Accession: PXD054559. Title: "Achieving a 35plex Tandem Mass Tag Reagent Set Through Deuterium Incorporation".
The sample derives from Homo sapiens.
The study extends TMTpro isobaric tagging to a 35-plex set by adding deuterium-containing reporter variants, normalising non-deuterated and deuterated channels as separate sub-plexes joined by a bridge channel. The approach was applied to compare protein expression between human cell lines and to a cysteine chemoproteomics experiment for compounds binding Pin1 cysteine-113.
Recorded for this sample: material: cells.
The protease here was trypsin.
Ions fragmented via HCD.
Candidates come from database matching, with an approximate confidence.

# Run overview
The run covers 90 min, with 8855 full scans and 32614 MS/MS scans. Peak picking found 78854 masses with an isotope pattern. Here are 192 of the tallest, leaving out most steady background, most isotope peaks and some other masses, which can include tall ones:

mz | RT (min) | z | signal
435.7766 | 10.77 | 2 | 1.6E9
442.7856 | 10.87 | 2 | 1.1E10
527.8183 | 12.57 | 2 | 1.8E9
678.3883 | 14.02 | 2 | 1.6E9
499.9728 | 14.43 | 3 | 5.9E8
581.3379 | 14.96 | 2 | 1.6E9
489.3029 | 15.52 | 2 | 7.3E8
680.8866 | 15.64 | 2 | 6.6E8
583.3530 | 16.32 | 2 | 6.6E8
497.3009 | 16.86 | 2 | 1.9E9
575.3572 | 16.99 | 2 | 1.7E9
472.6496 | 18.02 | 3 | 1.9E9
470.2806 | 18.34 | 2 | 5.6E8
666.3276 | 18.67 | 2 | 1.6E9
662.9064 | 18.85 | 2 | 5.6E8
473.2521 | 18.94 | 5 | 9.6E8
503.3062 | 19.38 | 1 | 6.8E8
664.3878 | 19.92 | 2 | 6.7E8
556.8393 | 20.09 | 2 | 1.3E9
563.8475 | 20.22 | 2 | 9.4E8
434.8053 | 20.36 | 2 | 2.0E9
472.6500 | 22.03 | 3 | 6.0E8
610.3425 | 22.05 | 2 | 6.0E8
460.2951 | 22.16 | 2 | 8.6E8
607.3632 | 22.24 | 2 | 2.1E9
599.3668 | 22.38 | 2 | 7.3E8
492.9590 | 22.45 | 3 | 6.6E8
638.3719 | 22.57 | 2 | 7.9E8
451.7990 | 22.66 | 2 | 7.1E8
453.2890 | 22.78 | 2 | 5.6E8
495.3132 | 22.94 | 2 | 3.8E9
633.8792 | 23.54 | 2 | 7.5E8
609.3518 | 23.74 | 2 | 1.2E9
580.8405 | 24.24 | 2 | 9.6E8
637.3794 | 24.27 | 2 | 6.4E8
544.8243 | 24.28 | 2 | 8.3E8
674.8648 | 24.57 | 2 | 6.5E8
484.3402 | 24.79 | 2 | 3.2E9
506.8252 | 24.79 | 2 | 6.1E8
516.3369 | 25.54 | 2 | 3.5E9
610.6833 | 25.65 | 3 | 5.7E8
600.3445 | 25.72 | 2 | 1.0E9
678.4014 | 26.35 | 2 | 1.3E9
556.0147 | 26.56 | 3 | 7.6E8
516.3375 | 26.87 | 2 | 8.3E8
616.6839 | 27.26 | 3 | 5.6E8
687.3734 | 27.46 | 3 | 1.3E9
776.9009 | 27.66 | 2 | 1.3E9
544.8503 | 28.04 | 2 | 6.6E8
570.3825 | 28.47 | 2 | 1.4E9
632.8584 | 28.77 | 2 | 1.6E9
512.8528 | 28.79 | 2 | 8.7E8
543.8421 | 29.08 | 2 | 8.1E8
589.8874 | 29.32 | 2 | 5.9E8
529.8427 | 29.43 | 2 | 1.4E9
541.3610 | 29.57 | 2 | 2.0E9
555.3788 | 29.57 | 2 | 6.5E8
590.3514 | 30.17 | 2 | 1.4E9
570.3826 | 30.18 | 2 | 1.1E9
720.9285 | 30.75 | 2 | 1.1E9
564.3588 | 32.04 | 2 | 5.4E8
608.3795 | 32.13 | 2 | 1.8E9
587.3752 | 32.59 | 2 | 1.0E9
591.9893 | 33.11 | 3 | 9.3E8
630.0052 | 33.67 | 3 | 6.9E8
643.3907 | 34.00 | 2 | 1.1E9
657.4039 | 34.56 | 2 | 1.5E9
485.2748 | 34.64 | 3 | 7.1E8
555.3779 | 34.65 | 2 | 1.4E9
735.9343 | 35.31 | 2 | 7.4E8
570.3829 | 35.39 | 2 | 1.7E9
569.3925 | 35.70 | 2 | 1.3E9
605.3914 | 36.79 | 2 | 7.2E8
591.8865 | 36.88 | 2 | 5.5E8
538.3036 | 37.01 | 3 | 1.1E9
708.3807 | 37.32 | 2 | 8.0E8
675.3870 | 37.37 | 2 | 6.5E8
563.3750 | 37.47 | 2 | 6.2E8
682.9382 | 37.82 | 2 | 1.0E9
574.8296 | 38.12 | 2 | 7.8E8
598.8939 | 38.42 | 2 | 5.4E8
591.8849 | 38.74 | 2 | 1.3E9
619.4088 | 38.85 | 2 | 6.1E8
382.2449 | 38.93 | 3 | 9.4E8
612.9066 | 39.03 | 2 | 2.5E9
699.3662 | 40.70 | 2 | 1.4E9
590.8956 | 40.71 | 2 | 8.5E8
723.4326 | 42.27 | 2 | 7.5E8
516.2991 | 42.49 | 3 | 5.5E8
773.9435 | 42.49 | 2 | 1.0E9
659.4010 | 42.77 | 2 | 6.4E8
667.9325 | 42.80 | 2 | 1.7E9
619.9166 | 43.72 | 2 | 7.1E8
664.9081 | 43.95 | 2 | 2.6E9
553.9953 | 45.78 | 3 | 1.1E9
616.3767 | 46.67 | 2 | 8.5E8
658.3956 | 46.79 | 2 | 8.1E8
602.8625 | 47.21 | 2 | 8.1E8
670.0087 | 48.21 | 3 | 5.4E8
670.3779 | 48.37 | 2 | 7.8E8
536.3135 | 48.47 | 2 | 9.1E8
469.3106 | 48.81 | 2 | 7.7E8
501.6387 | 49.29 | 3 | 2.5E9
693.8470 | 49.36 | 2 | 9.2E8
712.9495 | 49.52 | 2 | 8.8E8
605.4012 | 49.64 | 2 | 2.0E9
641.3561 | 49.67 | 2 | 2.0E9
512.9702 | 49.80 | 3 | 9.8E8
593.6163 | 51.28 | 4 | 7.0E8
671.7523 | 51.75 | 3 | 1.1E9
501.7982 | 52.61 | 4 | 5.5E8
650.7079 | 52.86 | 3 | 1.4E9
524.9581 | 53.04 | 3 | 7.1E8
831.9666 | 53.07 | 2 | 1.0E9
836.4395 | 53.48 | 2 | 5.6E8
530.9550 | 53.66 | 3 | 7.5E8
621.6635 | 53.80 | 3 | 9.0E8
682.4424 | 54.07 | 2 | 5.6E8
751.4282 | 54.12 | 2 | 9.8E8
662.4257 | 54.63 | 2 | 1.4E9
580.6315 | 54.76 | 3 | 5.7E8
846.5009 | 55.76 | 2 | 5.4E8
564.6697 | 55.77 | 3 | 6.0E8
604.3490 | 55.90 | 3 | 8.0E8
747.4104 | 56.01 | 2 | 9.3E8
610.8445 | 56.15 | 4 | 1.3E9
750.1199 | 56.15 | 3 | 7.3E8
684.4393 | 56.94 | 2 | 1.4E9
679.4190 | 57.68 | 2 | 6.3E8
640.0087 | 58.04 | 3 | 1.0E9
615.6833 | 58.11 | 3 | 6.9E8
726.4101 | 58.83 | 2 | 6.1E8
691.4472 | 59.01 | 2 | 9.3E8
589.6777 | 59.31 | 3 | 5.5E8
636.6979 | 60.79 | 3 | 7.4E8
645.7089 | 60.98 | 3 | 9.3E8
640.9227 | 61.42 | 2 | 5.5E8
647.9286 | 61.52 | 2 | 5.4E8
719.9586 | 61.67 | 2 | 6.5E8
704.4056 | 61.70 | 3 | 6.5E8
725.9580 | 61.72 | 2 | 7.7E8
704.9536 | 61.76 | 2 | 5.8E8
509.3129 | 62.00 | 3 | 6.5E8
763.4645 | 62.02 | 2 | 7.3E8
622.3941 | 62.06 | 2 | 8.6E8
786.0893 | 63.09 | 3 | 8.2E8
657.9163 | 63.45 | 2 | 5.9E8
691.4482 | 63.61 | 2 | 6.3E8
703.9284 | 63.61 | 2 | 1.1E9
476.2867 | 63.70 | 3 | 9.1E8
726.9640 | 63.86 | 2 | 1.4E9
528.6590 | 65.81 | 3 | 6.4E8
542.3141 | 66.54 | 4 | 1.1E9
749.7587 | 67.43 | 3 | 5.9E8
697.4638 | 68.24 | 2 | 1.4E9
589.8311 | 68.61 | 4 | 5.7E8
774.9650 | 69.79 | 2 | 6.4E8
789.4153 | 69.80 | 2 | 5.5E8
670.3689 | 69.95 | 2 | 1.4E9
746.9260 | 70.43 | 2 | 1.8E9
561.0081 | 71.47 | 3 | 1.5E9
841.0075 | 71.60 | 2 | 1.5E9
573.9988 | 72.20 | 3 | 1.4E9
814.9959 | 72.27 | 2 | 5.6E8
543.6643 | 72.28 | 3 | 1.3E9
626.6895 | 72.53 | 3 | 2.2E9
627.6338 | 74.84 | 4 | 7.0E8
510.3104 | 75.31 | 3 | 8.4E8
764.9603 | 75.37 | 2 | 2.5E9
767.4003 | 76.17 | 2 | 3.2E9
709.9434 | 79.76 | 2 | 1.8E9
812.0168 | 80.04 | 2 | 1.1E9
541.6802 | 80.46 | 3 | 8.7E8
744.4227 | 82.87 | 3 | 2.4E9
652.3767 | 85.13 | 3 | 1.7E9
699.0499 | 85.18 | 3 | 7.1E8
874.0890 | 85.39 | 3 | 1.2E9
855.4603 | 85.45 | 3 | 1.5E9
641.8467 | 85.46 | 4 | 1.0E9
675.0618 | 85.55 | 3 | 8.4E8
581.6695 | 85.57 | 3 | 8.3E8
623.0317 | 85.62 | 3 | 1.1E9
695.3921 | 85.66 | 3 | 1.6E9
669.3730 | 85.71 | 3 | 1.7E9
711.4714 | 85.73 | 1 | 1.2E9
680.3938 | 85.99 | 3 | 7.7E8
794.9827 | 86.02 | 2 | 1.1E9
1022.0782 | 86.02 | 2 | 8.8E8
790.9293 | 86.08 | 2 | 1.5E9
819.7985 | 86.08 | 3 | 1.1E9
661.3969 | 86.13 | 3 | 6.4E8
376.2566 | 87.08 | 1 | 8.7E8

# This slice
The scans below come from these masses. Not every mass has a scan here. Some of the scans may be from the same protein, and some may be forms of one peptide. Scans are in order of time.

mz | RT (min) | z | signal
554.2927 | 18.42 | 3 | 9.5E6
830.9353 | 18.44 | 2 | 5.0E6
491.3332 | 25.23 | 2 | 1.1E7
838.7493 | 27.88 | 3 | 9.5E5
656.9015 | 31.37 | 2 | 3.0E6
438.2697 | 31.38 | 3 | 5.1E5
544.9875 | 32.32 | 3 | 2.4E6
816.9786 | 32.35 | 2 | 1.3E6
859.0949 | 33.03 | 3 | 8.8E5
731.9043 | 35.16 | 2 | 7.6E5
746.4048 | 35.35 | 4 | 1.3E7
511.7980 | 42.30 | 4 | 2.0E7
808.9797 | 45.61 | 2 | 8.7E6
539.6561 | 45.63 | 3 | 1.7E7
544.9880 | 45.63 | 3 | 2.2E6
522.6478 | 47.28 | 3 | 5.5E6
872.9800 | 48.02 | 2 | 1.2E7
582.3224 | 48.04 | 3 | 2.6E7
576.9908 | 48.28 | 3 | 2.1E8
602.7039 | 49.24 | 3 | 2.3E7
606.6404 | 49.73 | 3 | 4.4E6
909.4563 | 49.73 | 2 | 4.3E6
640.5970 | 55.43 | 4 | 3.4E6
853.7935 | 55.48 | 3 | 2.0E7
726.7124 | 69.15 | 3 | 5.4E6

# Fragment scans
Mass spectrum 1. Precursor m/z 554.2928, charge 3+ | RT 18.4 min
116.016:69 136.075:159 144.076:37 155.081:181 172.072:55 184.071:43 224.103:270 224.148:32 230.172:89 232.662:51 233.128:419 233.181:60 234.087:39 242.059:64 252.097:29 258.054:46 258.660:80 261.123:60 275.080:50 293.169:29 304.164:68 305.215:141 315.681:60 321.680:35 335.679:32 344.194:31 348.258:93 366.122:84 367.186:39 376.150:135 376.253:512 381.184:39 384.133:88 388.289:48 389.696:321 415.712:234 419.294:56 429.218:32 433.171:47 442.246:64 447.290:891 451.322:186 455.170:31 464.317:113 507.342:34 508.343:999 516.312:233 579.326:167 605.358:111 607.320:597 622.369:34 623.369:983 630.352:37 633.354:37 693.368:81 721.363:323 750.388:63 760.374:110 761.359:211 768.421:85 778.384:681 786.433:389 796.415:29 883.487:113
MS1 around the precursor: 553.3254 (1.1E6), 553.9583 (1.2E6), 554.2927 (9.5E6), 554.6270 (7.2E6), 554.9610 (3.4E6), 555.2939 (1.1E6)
ID: [TMTpro]-AAC[Carbamidomethyl]NGPYDGK[TMTpro] [99%]
Source protein: Isoform 2 of Glyoxalase domain-containing protein 4 (GLOD4, Q9HC38-2) (or a close relative)
Peak annotations: 508.343 (y2) | 623.369 (y3) | 447.290 (b2) | 778.384 (b5) | 607.320 (b3) | 376.253 (b1) | 233.128 (PY-CO internal) | 786.433 (y4) | 721.363 (b4) | 761.359 (b5-NH3) | 451.322 (y1) | 155.081 (GP internal) | 579.326 (a3) | 136.075 (Y immonium) | 305.215 (tag ion) | 376.150 (PYD internal) | 883.487 (y5) | 605.358 (y3-H2O) | 760.374 (b5-H2O) | 348.258 (a1) | 768.421 (y4-H2O) | 693.368 (a4) | 442.246 (y5^2) | 750.388 (a5) | 261.123 (PY internal) | 419.294 (a2) | 172.072 (NG internal) | 275.080 (C[Carbamidomethyl]N internal) | 433.171 (GPYD internal) | 144.076 (NG-CO internal)

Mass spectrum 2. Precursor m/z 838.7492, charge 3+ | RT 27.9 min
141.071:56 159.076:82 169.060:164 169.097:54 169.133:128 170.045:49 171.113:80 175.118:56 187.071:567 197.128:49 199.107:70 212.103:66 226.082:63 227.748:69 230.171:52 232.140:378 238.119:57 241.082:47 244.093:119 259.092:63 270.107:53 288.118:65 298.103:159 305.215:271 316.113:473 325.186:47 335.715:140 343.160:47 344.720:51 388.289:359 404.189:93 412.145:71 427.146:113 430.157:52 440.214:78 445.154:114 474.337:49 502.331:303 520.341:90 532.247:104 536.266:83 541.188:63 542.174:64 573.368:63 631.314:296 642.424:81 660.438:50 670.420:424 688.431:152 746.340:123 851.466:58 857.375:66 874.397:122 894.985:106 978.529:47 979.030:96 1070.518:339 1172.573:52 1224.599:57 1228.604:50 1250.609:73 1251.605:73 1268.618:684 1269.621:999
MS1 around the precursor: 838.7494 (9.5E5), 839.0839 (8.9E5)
ID: [Acetyl]-SGEENPASK[TMTpro]PTPVQDVQGDGR [99%]
Source protein: Platelet-activating factor acetylhydrolase IB subunit alpha1 (PAFAH1B3, Q15102)
Peak annotations: 1269.621 (y12+i) | 1268.618 (y12) | 187.071 (b2) | 316.113 (b3) | 232.140 (y2) | 1070.518 (y10) | 502.331 (SK[TMTpro]-H2O internal) | 631.314 (y6) | 305.215 (tag ion) | 169.060 (b2-H2O) | 298.103 (b3-H2O) | 688.431 (PASK[TMTpro] internal) | 169.133 (PV-CO internal) | 746.340 (y7) | 874.397 (y8) | 244.093 (EN internal) | 445.154 (b4) | 427.146 (b4-H2O) | 532.247 (y5) | 979.030 (y16^2+i) | 404.189 (y4) | 520.341 (SK[TMTpro] internal) | 159.076 (a2) | 171.113 (PT-CO internal) | 440.214 (PVQD internal) | 1251.605 (y12-H2O+i) | 1250.609 (y12-H2O) | 199.107 (PT internal) | 857.375 (y8-NH3) | 212.103 (NP internal) | 288.118 (a3) | 542.174 (b5-NH3) | 226.082 (EN-H2O internal) | 541.188 (b5-H2O) | 259.092 (EE internal) | 175.118 (y1) | 169.097 (PA internal) | 430.157 (GEEN internal) | 1228.604 (b9-H2O) | 197.128 (PV internal) | 241.082 (EE-H2O internal) | 343.160 (VQD internal) | 978.529 (y16^2) | 325.186 (PVQ internal)

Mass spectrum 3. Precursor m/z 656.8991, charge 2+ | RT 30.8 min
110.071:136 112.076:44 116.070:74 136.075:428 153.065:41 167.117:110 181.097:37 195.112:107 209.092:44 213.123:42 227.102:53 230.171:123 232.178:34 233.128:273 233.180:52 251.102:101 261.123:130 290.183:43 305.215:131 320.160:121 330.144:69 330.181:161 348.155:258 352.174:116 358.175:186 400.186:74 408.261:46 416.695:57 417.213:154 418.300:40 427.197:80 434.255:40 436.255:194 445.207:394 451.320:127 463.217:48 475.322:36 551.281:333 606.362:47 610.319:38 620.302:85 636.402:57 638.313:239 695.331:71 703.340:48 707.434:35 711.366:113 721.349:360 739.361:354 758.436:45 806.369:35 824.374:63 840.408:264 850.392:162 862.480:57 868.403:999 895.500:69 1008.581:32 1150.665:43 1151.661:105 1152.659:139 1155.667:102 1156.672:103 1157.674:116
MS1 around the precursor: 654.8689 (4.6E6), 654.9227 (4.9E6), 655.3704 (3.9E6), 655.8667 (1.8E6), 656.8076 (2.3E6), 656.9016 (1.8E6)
ID: [TMTpro]-LGMAGQK[TMTpro] [90%]
Source protein: PH domain leucine-rich repeat-containing protein phosphatase 2 (PHLPP2, Q6ZVD8)
Peak annotations: 305.215 (tag ion) | 451.320 (y1) | 895.500 (y6) | 862.480 (b6) | 636.402 (y3) | 606.362 (b3) | 418.300 (b1) | 475.322 (b2) | 707.434 (y4)

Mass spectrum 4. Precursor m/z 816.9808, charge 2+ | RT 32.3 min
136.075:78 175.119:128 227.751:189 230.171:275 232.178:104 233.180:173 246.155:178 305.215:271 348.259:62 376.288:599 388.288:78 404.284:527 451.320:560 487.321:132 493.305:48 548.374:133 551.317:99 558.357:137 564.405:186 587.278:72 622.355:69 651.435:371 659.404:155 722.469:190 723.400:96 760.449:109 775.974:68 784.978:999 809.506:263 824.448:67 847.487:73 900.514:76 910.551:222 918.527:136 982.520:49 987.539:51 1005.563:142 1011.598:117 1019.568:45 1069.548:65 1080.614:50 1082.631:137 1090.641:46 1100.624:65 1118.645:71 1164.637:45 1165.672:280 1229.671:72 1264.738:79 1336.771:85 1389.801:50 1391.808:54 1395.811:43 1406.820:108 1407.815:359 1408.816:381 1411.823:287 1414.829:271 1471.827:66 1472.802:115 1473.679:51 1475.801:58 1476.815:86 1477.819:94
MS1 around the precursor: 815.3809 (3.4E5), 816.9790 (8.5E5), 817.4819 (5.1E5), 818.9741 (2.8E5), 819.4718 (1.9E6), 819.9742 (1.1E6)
ID: [TMTpro]-VM[Oxidation]ATTSASLK[TMTpro] [99%]
Source protein: CAP-Gly domain-containing linker protein 1 (CLIP1, P30622)
Peak annotations: 784.978 (precursor-CH4SO^2) | 376.288 (a1) | 451.320 (y1) | 404.284 (b1) | 651.435 (y3) | 1165.672 (y9-CH4SO) | 305.215 (tag ion) | 809.506 (y5) | 910.551 (y6) | 722.469 (y4) | 564.405 (y2) | 659.404 (b4-CH4SO) | 1082.631 (y8) | 558.357 (b3-CH4SO) | 487.321 (b2-CH4SO) | 1011.598 (y7) | 760.449 (b5-CH4SO) | 551.317 (b2) | 723.400 (b4) | 847.487 (b6-CH4SO) | 1229.671 (y9) | 622.355 (b3) | 824.448 (b5) | 1069.548 (b8) | 982.520 (b7) | 1164.637 (b9-H2O)

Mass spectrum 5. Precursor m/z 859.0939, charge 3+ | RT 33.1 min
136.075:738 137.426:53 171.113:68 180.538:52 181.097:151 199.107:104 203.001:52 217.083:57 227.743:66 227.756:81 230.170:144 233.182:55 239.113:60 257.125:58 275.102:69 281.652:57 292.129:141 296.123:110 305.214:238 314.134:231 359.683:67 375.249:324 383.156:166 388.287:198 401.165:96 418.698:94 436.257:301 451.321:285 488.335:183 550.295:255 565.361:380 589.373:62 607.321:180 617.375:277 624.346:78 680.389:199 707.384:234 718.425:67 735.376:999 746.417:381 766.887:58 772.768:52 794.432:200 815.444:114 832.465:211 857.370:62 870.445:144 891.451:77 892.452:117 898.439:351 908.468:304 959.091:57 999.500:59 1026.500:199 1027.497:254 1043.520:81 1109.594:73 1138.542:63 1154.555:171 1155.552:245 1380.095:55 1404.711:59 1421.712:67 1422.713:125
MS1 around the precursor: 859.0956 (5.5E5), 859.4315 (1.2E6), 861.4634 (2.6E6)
ID: [TMTpro]-MNGQYQQPTDSLNNDNK[TMTpro] [99%]
Source protein: Ubiquitin carboxyl-terminal hydrolase 22 (USP22, Q9UPT9)
Peak annotations: 735.376 (b4) | 136.075 (Y immonium) | 565.361 (y2) | 898.439 (b5) | 908.468 (y5) | 436.257 (b1) | 451.321 (y1) | 550.295 (b2) | 1027.497 (b6+i) | 305.214 (tag ion) | 707.384 (a4) | 314.134 (PTD internal) | 794.432 (y4) | 680.389 (y3) | 1026.500 (b6) | 607.321 (b3) | 1154.555 (b7) | 181.097 (PT-H2O internal) | 870.445 (a5) | 292.129 (QY internal) | 296.123 (PTD-H2O internal) | 199.107 (PT internal) | 401.165 (PTDS internal) | 891.451 (y5-NH3) | 171.113 (PT-CO internal) | 1421.712 (y10) | 257.125 (QQ internal) | 766.887 (y11-NH3^2) | 217.083 (TD internal)

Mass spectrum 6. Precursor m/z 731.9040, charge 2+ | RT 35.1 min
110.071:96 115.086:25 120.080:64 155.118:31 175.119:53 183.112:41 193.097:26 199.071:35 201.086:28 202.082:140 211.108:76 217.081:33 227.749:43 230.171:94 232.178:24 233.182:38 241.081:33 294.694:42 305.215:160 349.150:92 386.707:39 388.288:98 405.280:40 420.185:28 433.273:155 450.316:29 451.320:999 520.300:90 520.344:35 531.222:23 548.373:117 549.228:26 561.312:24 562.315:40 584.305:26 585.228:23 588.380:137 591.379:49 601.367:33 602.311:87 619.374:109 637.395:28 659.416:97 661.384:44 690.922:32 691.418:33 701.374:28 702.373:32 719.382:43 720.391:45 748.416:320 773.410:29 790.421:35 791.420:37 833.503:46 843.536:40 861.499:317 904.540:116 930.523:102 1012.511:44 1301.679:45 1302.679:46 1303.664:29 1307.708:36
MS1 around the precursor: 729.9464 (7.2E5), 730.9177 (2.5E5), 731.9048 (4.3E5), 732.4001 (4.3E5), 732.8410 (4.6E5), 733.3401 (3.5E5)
ID: SNFAEALAAHK[TMTpro] [99%]
Source protein: Protein disulfide-isomerase (P4HB, P07237)
Peak annotations: 451.320 (y1) | 305.215 (tag ion) | 202.082 (b2) | 588.380 (y2) | 659.416 (y3) | 110.071 (H immonium) | 349.150 (b3) | 120.080 (F immonium) | 843.536 (y5) | 420.185 (b4) | 549.228 (b5) | 531.222 (b5-H2O)

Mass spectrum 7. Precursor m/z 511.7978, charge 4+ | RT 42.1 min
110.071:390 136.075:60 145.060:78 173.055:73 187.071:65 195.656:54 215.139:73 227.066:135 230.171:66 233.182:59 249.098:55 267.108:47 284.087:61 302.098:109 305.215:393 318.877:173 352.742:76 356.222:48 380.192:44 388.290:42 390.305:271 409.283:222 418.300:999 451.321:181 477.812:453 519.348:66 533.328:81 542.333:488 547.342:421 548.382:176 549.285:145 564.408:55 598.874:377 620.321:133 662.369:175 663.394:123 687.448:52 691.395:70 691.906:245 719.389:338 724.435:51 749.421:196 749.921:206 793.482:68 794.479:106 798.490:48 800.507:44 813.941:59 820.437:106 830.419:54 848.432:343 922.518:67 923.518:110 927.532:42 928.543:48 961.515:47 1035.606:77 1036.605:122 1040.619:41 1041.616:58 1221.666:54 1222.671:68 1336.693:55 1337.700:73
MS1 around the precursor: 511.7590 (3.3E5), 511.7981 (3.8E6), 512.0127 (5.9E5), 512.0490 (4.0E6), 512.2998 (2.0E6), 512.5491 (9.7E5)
ID: [TMTpro]-LEN[Deamidated]GELEHIRPK[TMTpro] [99%]
Source protein: Platelet-activating factor acetylhydrolase IB subunit alpha1 (PAFAH1B3, Q15102)
Peak annotations: 418.300 (b1) | 542.333 (y6^2) | 477.812 (y5^2) | 547.342 (b2) | 305.215 (tag ion) | 110.071 (H immonium) | 598.874 (y7^2) | 848.432 (b5) | 719.389 (b4) | 390.305 (a1) | 691.906 (y9^2) | 409.283 (y4^2) | 749.921 (y10^2+i) | 749.421 (y10^2) | 451.321 (y1) | 662.369 (b3) | 318.877 (y5^3) | 663.394 (y8^2) | 302.098 (EN[Deamidated]G internal) | 820.437 (a5) | 533.328 (y6-H2O^2) | 145.060 (N[Deamidated]G-CO internal) | 352.742 (y3^2) | 173.055 (N[Deamidated]G internal) | 691.395 (a4) | 519.348 (a2) | 187.071 (GE internal) | 284.087 (EN[Deamidated]G-H2O internal) | 813.941 (y11^2) | 249.098 (EH-H2O internal) | 830.419 (b5-H2O) | 687.448 (y3-NH3) | 961.515 (b6) | 267.108 (EH internal) | 380.192 (LEH internal)

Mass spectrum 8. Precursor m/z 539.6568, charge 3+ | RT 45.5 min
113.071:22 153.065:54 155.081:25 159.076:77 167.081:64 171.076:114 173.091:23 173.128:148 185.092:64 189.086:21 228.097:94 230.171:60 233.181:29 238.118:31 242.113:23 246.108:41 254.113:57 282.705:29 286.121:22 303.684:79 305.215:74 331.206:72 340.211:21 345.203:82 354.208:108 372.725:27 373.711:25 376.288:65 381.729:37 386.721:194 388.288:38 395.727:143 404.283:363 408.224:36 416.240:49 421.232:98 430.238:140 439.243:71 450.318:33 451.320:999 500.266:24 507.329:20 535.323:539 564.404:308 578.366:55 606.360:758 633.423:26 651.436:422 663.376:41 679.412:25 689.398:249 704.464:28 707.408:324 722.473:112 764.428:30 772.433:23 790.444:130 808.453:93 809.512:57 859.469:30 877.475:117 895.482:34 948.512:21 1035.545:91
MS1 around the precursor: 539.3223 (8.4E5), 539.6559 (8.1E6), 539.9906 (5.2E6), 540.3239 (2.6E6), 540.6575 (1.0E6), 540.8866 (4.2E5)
Relative to scan 4, this peptide measures about 16.00 Da lighter. Recurring here: that scan's b1, y1, y2, y3, y4 and y5. Moved by the same mass: scan 4's b2 to 535.323, b3 to 606.360, b4 to 707.408, b5 to 808.453.
ID: [TMTpro]-VMATTSASLK[TMTpro] [99%]
Source protein: CAP-Gly domain-containing linker protein 1 (CLIP1, P30622)
Peak annotations: 451.320 (y1) | 606.360 (b3) | 535.323 (b2) | 651.436 (y3) | 404.283 (b1) | 707.408 (b4) | 564.404 (y2) | 689.398 (b4-H2O) | 790.444 (b5-H2O) | 877.475 (b6-H2O) | 171.076 (TS-H2O internal) | 722.473 (y4) | 228.097 (SAS-H2O internal) | 808.453 (b5) | 1035.545 (b8-H2O) | 159.076 (SA internal) | 305.215 (tag ion) | 376.288 (a1) | 809.512 (y5) | 578.366 (a3) | 246.108 (SAS internal) | 895.482 (b6) | 282.705 (y2^2) | 704.464 (y4-H2O) | 633.423 (y3-H2O) | 679.412 (a4) | 155.081 (AT-H2O internal) | 173.091 (AT internal) | 948.512 (b7-H2O) | 189.086 (TS internal) | 507.329 (a2)

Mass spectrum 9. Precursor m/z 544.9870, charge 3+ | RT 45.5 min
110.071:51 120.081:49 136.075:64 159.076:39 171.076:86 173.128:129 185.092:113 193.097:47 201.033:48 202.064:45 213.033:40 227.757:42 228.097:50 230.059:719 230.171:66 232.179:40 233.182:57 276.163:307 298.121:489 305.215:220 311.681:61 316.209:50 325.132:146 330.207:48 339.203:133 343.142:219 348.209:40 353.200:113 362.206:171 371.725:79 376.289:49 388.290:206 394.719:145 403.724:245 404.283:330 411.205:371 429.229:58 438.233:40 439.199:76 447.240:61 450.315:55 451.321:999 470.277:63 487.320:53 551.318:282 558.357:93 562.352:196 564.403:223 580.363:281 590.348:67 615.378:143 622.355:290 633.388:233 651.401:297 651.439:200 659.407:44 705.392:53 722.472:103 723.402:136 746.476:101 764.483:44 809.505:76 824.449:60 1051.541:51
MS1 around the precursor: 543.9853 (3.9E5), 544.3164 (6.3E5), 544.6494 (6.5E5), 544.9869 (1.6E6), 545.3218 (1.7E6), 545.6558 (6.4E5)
The same neutral mass as scan 4, in a different charge state, but 13 min later. Shared peaks include that scan's b3, b4, b5, y1, y2, y3, y4 and y5.
ID: [TMTpro]-VM[Oxidation]ATTSASLK[TMTpro] [99%]
Source protein: CAP-Gly domain-containing linker protein 1 (CLIP1, P30622)
Peak annotations: 451.321 (y1) | 404.283 (b1) | 622.355 (b3) | 551.318 (b2) | 564.403 (y2) | 305.215 (tag ion) | 651.439 (y3) | 723.402 (b4) | 722.472 (y4) | 558.357 (b3-CH4SO) | 809.505 (y5) | 824.449 (b5) | 487.320 (b2-CH4SO) | 705.392 (b4-H2O) | 1051.541 (b8-H2O) | 376.289 (a1) | 659.407 (b4-CH4SO)

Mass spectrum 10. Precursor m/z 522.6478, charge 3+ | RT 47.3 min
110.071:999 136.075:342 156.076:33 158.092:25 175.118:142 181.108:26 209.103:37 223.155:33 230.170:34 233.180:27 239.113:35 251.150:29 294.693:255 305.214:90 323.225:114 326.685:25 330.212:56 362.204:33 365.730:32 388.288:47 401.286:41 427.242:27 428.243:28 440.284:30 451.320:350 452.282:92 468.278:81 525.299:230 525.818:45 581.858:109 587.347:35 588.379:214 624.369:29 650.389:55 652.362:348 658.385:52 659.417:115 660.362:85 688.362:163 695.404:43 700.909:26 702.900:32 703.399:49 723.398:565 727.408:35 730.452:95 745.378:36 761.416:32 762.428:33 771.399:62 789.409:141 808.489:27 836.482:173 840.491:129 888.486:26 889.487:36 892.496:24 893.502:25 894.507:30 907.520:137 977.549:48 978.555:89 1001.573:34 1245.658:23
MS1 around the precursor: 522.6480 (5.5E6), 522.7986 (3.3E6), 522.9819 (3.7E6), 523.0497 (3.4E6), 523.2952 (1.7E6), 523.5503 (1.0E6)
Relative to scan 6, the neutral mass is about 103.13 Da heavier. Recurring here: scan 6's y1, y2 and y3. Shifted by that mass: that scan's b3 to 452.282 (b1 here), b5 to 652.362 (b3 here).
ID: [TMTpro]-FAEALAAHK[TMTpro] [99%]
Source protein: Protein disulfide-isomerase (P4HB, P07237)
Peak annotations: 110.071 (H immonium) | 723.398 (b4) | 451.320 (y1) | 652.362 (b3) | 294.693 (y2^2) | 588.379 (y2) | 836.482 (b5) | 907.520 (b6) | 659.417 (y3) | 730.452 (y4) | 452.282 (b1) | 305.214 (tag ion) | 978.555 (b7) | 330.212 (y3^2) | 695.404 (a4) | 209.103 (AH internal) | 365.730 (y4^2) | 624.369 (a3) | 808.489 (a5) | 181.108 (AH-CO internal)

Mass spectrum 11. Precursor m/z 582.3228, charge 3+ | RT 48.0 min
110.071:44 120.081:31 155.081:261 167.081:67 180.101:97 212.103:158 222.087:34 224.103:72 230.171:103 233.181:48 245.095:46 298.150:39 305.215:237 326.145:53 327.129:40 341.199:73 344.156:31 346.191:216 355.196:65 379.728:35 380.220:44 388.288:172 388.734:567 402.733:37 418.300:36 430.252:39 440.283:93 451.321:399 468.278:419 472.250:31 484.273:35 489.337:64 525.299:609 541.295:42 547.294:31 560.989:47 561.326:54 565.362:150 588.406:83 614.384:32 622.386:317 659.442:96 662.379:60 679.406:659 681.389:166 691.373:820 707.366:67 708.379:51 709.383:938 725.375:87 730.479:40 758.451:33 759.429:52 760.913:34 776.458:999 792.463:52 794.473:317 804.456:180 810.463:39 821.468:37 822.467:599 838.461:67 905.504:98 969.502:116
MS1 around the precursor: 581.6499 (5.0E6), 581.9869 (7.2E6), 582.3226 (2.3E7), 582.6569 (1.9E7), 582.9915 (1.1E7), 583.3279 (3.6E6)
ID: [TMTpro]-YGPSLM[Oxidation]PGGNK[TMTpro] [99%]
Source protein: 6-phosphogluconate dehydrogenase, decarboxylating (PGD, P52209)
Peak annotations: 776.458 (y5) | 709.383 (b4) | 691.373 (b4-H2O) | 679.406 (y4) | 525.299 (b2) | 822.467 (b5) | 388.734 (y5^2) | 468.278 (b1) | 451.321 (y1) | 622.386 (y3) | 794.473 (a5) | 155.081 (GP internal) | 305.215 (tag ion) | 804.456 (b5-H2O) | 681.389 (a4) | 212.103 (PGG internal) | 565.362 (y2) | 969.502 (b6) | 905.504 (b6-CH4SO) | 440.283 (a1) | 355.196 (GPSL internal) | 662.379 (y4-NH3) | 561.326 (precursor-CH4SO^3+i) | 326.145 (PGGN internal) | 759.429 (y5-NH3) | 560.989 (precursor-CH4SO^3) | 245.095 (M[Oxidation]P internal) | 380.220 (y5-NH3^2)

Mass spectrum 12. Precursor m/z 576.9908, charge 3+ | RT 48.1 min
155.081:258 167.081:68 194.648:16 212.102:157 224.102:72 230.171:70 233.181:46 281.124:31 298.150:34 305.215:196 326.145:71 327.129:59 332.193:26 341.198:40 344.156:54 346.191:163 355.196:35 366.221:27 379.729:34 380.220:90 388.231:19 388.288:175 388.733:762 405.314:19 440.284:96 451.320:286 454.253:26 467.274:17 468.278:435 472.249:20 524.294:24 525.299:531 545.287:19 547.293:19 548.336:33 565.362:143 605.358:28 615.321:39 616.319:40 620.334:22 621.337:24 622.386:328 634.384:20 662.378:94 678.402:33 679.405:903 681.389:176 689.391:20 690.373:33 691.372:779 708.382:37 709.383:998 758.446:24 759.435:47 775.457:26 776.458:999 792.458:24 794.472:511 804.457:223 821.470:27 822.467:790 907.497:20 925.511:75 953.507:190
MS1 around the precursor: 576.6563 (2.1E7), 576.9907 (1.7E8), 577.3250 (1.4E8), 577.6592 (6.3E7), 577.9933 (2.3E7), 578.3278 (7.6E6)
Compared with scan 11, the neutral mass is about 16.00 Da lighter. Recurring here: that scan's b4, b5, y1, y2, y3, y4, y5 and y5^2. Moved by the same mass: scan 11's b6 to 953.507.
ID: [TMTpro]-YGPSLMPGGNK[TMTpro] [99%]
Source protein: 6-phosphogluconate dehydrogenase, decarboxylating (PGD, P52209)
Peak annotations: 776.458 (y5) | 709.383 (b4) | 679.405 (y4) | 822.467 (b5) | 691.372 (b4-H2O) | 388.733 (y5^2) | 525.299 (b2) | 794.472 (a5) | 468.278 (b1) | 622.386 (y3) | 451.320 (y1) | 155.081 (GP internal) | 804.457 (b5-H2O) | 305.215 (tag ion) | 953.507 (b6) | 681.389 (a4) | 212.102 (PGG internal) | 565.362 (y2) | 440.284 (a1) | 662.378 (y4-NH3) | 380.220 (y5-NH3^2) | 925.511 (a6) | 326.145 (PGGN internal) | 759.435 (y5-NH3) | 355.196 (GPSL internal) | 548.336 (y2-NH3) | 605.358 (y3-NH3) | 454.253 (y6^2) | 907.497 (y6)

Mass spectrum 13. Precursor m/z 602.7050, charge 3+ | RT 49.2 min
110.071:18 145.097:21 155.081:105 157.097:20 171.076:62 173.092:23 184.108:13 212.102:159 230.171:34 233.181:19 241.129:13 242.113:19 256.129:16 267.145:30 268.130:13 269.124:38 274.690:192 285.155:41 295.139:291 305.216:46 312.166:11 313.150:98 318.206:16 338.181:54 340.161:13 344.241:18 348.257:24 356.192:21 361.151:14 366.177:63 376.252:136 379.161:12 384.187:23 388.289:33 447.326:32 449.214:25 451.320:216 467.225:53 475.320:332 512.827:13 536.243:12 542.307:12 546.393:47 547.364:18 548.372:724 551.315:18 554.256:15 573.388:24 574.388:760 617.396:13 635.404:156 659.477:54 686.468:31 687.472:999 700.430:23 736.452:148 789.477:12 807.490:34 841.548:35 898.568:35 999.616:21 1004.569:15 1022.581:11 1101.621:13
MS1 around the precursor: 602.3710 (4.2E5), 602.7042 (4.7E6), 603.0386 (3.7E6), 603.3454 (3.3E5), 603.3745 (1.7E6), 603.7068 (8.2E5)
ID: [TMTpro]-AVVLPGGTATSPK[TMTpro] [99%]
Source protein: Zinc finger protein 687 (ZNF687, Q8N1G0)
Peak annotations: 687.472 (b4) | 574.388 (b3) | 548.372 (y2) | 475.320 (b2) | 451.320 (y1) | 274.690 (y2^2) | 212.102 (PGG internal) | 635.404 (y3) | 736.452 (y4) | 376.252 (b1) | 155.081 (PG internal) | 313.150 (PGGT internal) | 659.477 (a4) | 546.393 (a3) | 305.216 (tag ion) | 841.548 (b6) | 898.568 (b7) | 807.490 (y5) | 447.326 (a2) | 348.257 (a1) | 384.187 (PGGTA internal) | 173.092 (TA internal) | 999.616 (b8) | 145.097 (TA-CO internal) | 551.315 (y9-H2O^2) | 318.206 (y3^2) | 1004.569 (y8-H2O) | 617.396 (y3-H2O) | 1101.621 (y9-H2O) | 789.477 (y5-H2O) | 1022.581 (y8)

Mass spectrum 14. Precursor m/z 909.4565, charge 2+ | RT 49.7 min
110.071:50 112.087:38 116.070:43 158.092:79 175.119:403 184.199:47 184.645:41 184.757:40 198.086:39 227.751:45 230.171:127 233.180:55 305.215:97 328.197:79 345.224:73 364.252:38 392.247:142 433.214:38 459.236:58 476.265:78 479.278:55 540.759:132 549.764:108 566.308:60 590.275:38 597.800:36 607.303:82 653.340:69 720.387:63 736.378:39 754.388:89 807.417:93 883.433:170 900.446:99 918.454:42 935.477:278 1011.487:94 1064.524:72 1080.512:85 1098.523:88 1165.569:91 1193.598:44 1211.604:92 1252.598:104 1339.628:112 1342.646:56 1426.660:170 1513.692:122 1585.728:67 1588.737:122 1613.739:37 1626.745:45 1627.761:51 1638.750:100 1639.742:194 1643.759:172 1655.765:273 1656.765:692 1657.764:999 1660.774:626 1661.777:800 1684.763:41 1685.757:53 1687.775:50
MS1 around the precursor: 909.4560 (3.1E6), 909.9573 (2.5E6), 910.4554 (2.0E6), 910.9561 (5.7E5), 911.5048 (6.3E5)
ID: [TMTpro]-SSSSTEQSLMMGLR [99%]
Source protein: Zinc finger protein 687 (ZNF687, Q8N1G0)
Peak annotations: 175.119 (y1) | 935.477 (y8) | 883.433 (b6) | 1426.660 (y13) | 392.247 (b1) | 1513.692 (b12-NH3) | 1339.628 (y12) | 1252.598 (y11) | 900.446 (precursor-H2O^2) | 305.215 (tag ion) | 1011.487 (b7) | 807.417 (y7) | 1211.604 (b9) | 1165.569 (y10) | 754.388 (b5) | 1098.523 (b8) | 1080.512 (b8-H2O) | 607.303 (y5) | 328.197 (y3-NH3) | 158.092 (y1-NH3) | 476.265 (y4) | 345.224 (y3) | 1064.524 (y9) | 653.340 (b4) | 720.387 (y6) | 566.308 (b3) | 459.236 (y4-NH3) | 1342.646 (b10) | 479.278 (b2) | 1193.598 (b9-H2O) | 918.454 (y8-NH3) | 736.378 (b5-H2O) | 364.252 (a1) | 112.087 (R-NH3 immonium) | 590.275 (y5-NH3)

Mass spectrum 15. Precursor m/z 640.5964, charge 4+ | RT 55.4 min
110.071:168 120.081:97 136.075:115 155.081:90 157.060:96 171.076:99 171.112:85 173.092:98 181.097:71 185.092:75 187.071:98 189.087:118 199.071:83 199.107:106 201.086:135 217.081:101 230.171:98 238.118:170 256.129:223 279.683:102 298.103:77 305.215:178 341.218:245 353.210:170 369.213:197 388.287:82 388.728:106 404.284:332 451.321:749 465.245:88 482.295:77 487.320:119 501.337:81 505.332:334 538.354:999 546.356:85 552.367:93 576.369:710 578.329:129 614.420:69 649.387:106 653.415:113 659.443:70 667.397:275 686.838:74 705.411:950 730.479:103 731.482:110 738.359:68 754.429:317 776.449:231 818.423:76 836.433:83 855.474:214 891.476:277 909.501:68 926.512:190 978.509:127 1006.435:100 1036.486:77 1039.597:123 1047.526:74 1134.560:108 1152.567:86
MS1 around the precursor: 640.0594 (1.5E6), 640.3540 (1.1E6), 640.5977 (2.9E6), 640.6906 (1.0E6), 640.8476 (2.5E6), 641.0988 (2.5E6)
ID: [TMTpro]-VTAEADSSSPTGILATSESK[TMTpro] [99%]
Source protein: Shootin-1 (SHTN1, A0MZ66)
Peak annotations: 538.354 (y2) | 705.411 (b4) | 451.321 (y1) | 576.369 (b3) | 505.332 (b2) | 404.284 (b1) | 754.429 (y4) | 891.476 (b6) | 667.397 (y3) | 776.449 (b5) | 256.129 (PTG internal) | 855.474 (y5) | 369.213 (PTGI internal) | 926.512 (y6) | 305.215 (tag ion) | 238.118 (PTG-H2O internal) | 201.086 (AE internal) | 978.509 (b7) | 1039.597 (y7) | 487.320 (b2-H2O) | 189.087 (TS internal) | 1134.560 (b9-H2O) | 199.107 (PT internal) | 649.387 (y3-H2O) | 217.081 (SE internal) | 171.076 (TS-H2O internal) | 187.071 (AD internal) | 173.092 (TA internal) | 155.081 (TA-H2O internal) | 1152.567 (b9) | 171.112 (GI internal) | 199.071 (SE-H2O internal) | 482.295 (PTGIL internal) | 185.092 (SP internal) | 1047.526 (b8-H2O) | 181.097 (PT-H2O internal)

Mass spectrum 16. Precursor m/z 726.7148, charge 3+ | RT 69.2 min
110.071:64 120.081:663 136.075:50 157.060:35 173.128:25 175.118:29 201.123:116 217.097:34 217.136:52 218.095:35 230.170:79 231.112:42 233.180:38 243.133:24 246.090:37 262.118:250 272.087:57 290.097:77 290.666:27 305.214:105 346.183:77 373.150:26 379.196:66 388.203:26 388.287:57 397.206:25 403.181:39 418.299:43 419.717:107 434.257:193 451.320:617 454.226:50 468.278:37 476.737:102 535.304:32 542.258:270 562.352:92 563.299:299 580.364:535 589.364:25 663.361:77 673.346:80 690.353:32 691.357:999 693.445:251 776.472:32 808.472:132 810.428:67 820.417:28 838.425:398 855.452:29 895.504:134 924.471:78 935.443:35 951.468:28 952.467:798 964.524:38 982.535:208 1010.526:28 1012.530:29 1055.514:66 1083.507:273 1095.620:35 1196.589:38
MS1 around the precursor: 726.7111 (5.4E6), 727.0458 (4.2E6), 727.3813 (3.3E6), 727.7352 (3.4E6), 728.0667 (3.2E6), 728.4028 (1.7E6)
ID: [TMTpro]-EEQFNMLSSDLEK[TMTpro] [99%]
Source protein: CAP-Gly domain-containing linker protein 1 (CLIP1, P30622)
Peak annotations: 691.357 (b3) | 952.467 (b5) | 120.081 (F immonium) | 451.320 (y1) | 580.364 (y2) | 838.425 (b4) | 563.299 (b2) | 1083.507 (b6) | 693.445 (y3) | 262.118 (FN internal) | 982.535 (y6) | 434.257 (b1) | 895.504 (y5) | 808.472 (y4) | 201.123 (LS internal) | 305.214 (tag ion) | 562.352 (y2-H2O) | 673.346 (b3-H2O) | 924.471 (a5) | 290.097 (SSD internal) | 663.361 (a3) | 810.428 (a4) | 1055.514 (a6) | 272.087 (SSD-H2O internal) | 403.181 (LSSD internal) | 964.524 (y6-H2O) | 1196.589 (b7) | 246.090 (NM internal) | 218.095 (NM-CO internal) | 1095.620 (y7) | 935.443 (b5-NH3) | 535.304 (a2) | 820.417 (b4-H2O) | 173.128 (LS-CO internal) | 243.133 (LE internal)

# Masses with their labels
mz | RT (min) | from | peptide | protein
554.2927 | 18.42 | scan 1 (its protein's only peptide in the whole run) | [TMTpro]-AAC[Carbamidomethyl]NGPYDGK[TMTpro] | GLOD4 (or a close relative) (rests on one peptide)
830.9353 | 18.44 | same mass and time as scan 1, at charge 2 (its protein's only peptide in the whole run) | [TMTpro]-AAC[Carbamidomethyl]NGPYDGK[TMTpro] | GLOD4 (or a close relative) (rests on one peptide)
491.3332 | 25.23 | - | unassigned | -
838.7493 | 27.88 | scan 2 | [Acetyl]-SGEENPASK[TMTpro]PTPVQDVQGDGR | PAFAH1B3
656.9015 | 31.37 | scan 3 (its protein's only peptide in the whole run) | [TMTpro]-LGMAGQK[TMTpro] | PHLPP2 (rests on one peptide)
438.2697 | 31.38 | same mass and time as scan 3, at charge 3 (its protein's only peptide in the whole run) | [TMTpro]-LGMAGQK[TMTpro] | PHLPP2 (rests on one peptide)
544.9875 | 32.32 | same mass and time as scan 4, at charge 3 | [TMTpro]-VM[Oxidation]ATTSASLK[TMTpro] | CLIP1
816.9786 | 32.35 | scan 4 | [TMTpro]-VM[Oxidation]ATTSASLK[TMTpro] | CLIP1
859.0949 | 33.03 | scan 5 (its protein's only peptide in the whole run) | [TMTpro]-MNGQYQQPTDSLNNDNK[TMTpro] | USP22 (rests on one peptide)
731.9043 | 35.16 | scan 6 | SNFAEALAAHK[TMTpro] | P4HB
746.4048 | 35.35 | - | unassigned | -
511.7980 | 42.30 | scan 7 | [TMTpro]-LEN[Deamidated]GELEHIRPK[TMTpro] | PAFAH1B3
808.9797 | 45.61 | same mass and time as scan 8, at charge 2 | [TMTpro]-VMATTSASLK[TMTpro] | CLIP1
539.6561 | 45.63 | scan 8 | [TMTpro]-VMATTSASLK[TMTpro] | CLIP1
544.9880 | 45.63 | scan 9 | [TMTpro]-VM[Oxidation]ATTSASLK[TMTpro] | CLIP1
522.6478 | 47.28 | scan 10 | [TMTpro]-FAEALAAHK[TMTpro] | P4HB
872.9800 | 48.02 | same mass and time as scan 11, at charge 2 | [TMTpro]-YGPSLM[Oxidation]PGGNK[TMTpro] | PGD
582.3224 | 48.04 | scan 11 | [TMTpro]-YGPSLM[Oxidation]PGGNK[TMTpro] | PGD
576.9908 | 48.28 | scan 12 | [TMTpro]-YGPSLMPGGNK[TMTpro] | PGD
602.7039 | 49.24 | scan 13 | [TMTpro]-AVVLPGGTATSPK[TMTpro] | ZNF687
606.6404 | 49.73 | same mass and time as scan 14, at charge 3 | [TMTpro]-SSSSTEQSLMMGLR | ZNF687
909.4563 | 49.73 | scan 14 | [TMTpro]-SSSSTEQSLMMGLR | ZNF687
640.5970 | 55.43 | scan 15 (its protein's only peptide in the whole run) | [TMTpro]-VTAEADSSSPTGILATSESK[TMTpro] | SHTN1 (rests on one peptide)
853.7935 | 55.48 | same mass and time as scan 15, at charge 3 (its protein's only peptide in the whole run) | [TMTpro]-VTAEADSSSPTGILATSESK[TMTpro] | SHTN1 (rests on one peptide)
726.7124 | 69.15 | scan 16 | [TMTpro]-EEQFNMLSSDLEK[TMTpro] | CLIP1

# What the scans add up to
- Scans 2 and 7: 2 peptides of Platelet-activating factor acetylhydrolase IB subunit alpha1 (PAFAH1B3, Q15102). These scans cover residues 2-22 and 84-95 of its 231 residues.
- Scans 4, 8, 9 and 16: 2 peptides of CAP-Gly domain-containing linker protein 1 (CLIP1, P30622). These scans cover residues 299-308 and 885-897 of its 1438 residues.
- Scans 6 and 10: 2 peptides of Protein disulfide-isomerase (P4HB, P07237). These scans cover residues 32-42 of its 508 residues.
- Scans 13 and 14: 2 peptides of Zinc finger protein 687 (ZNF687, Q8N1G0). These scans cover residues 423-435 and 1116-1129 of its 1237 residues.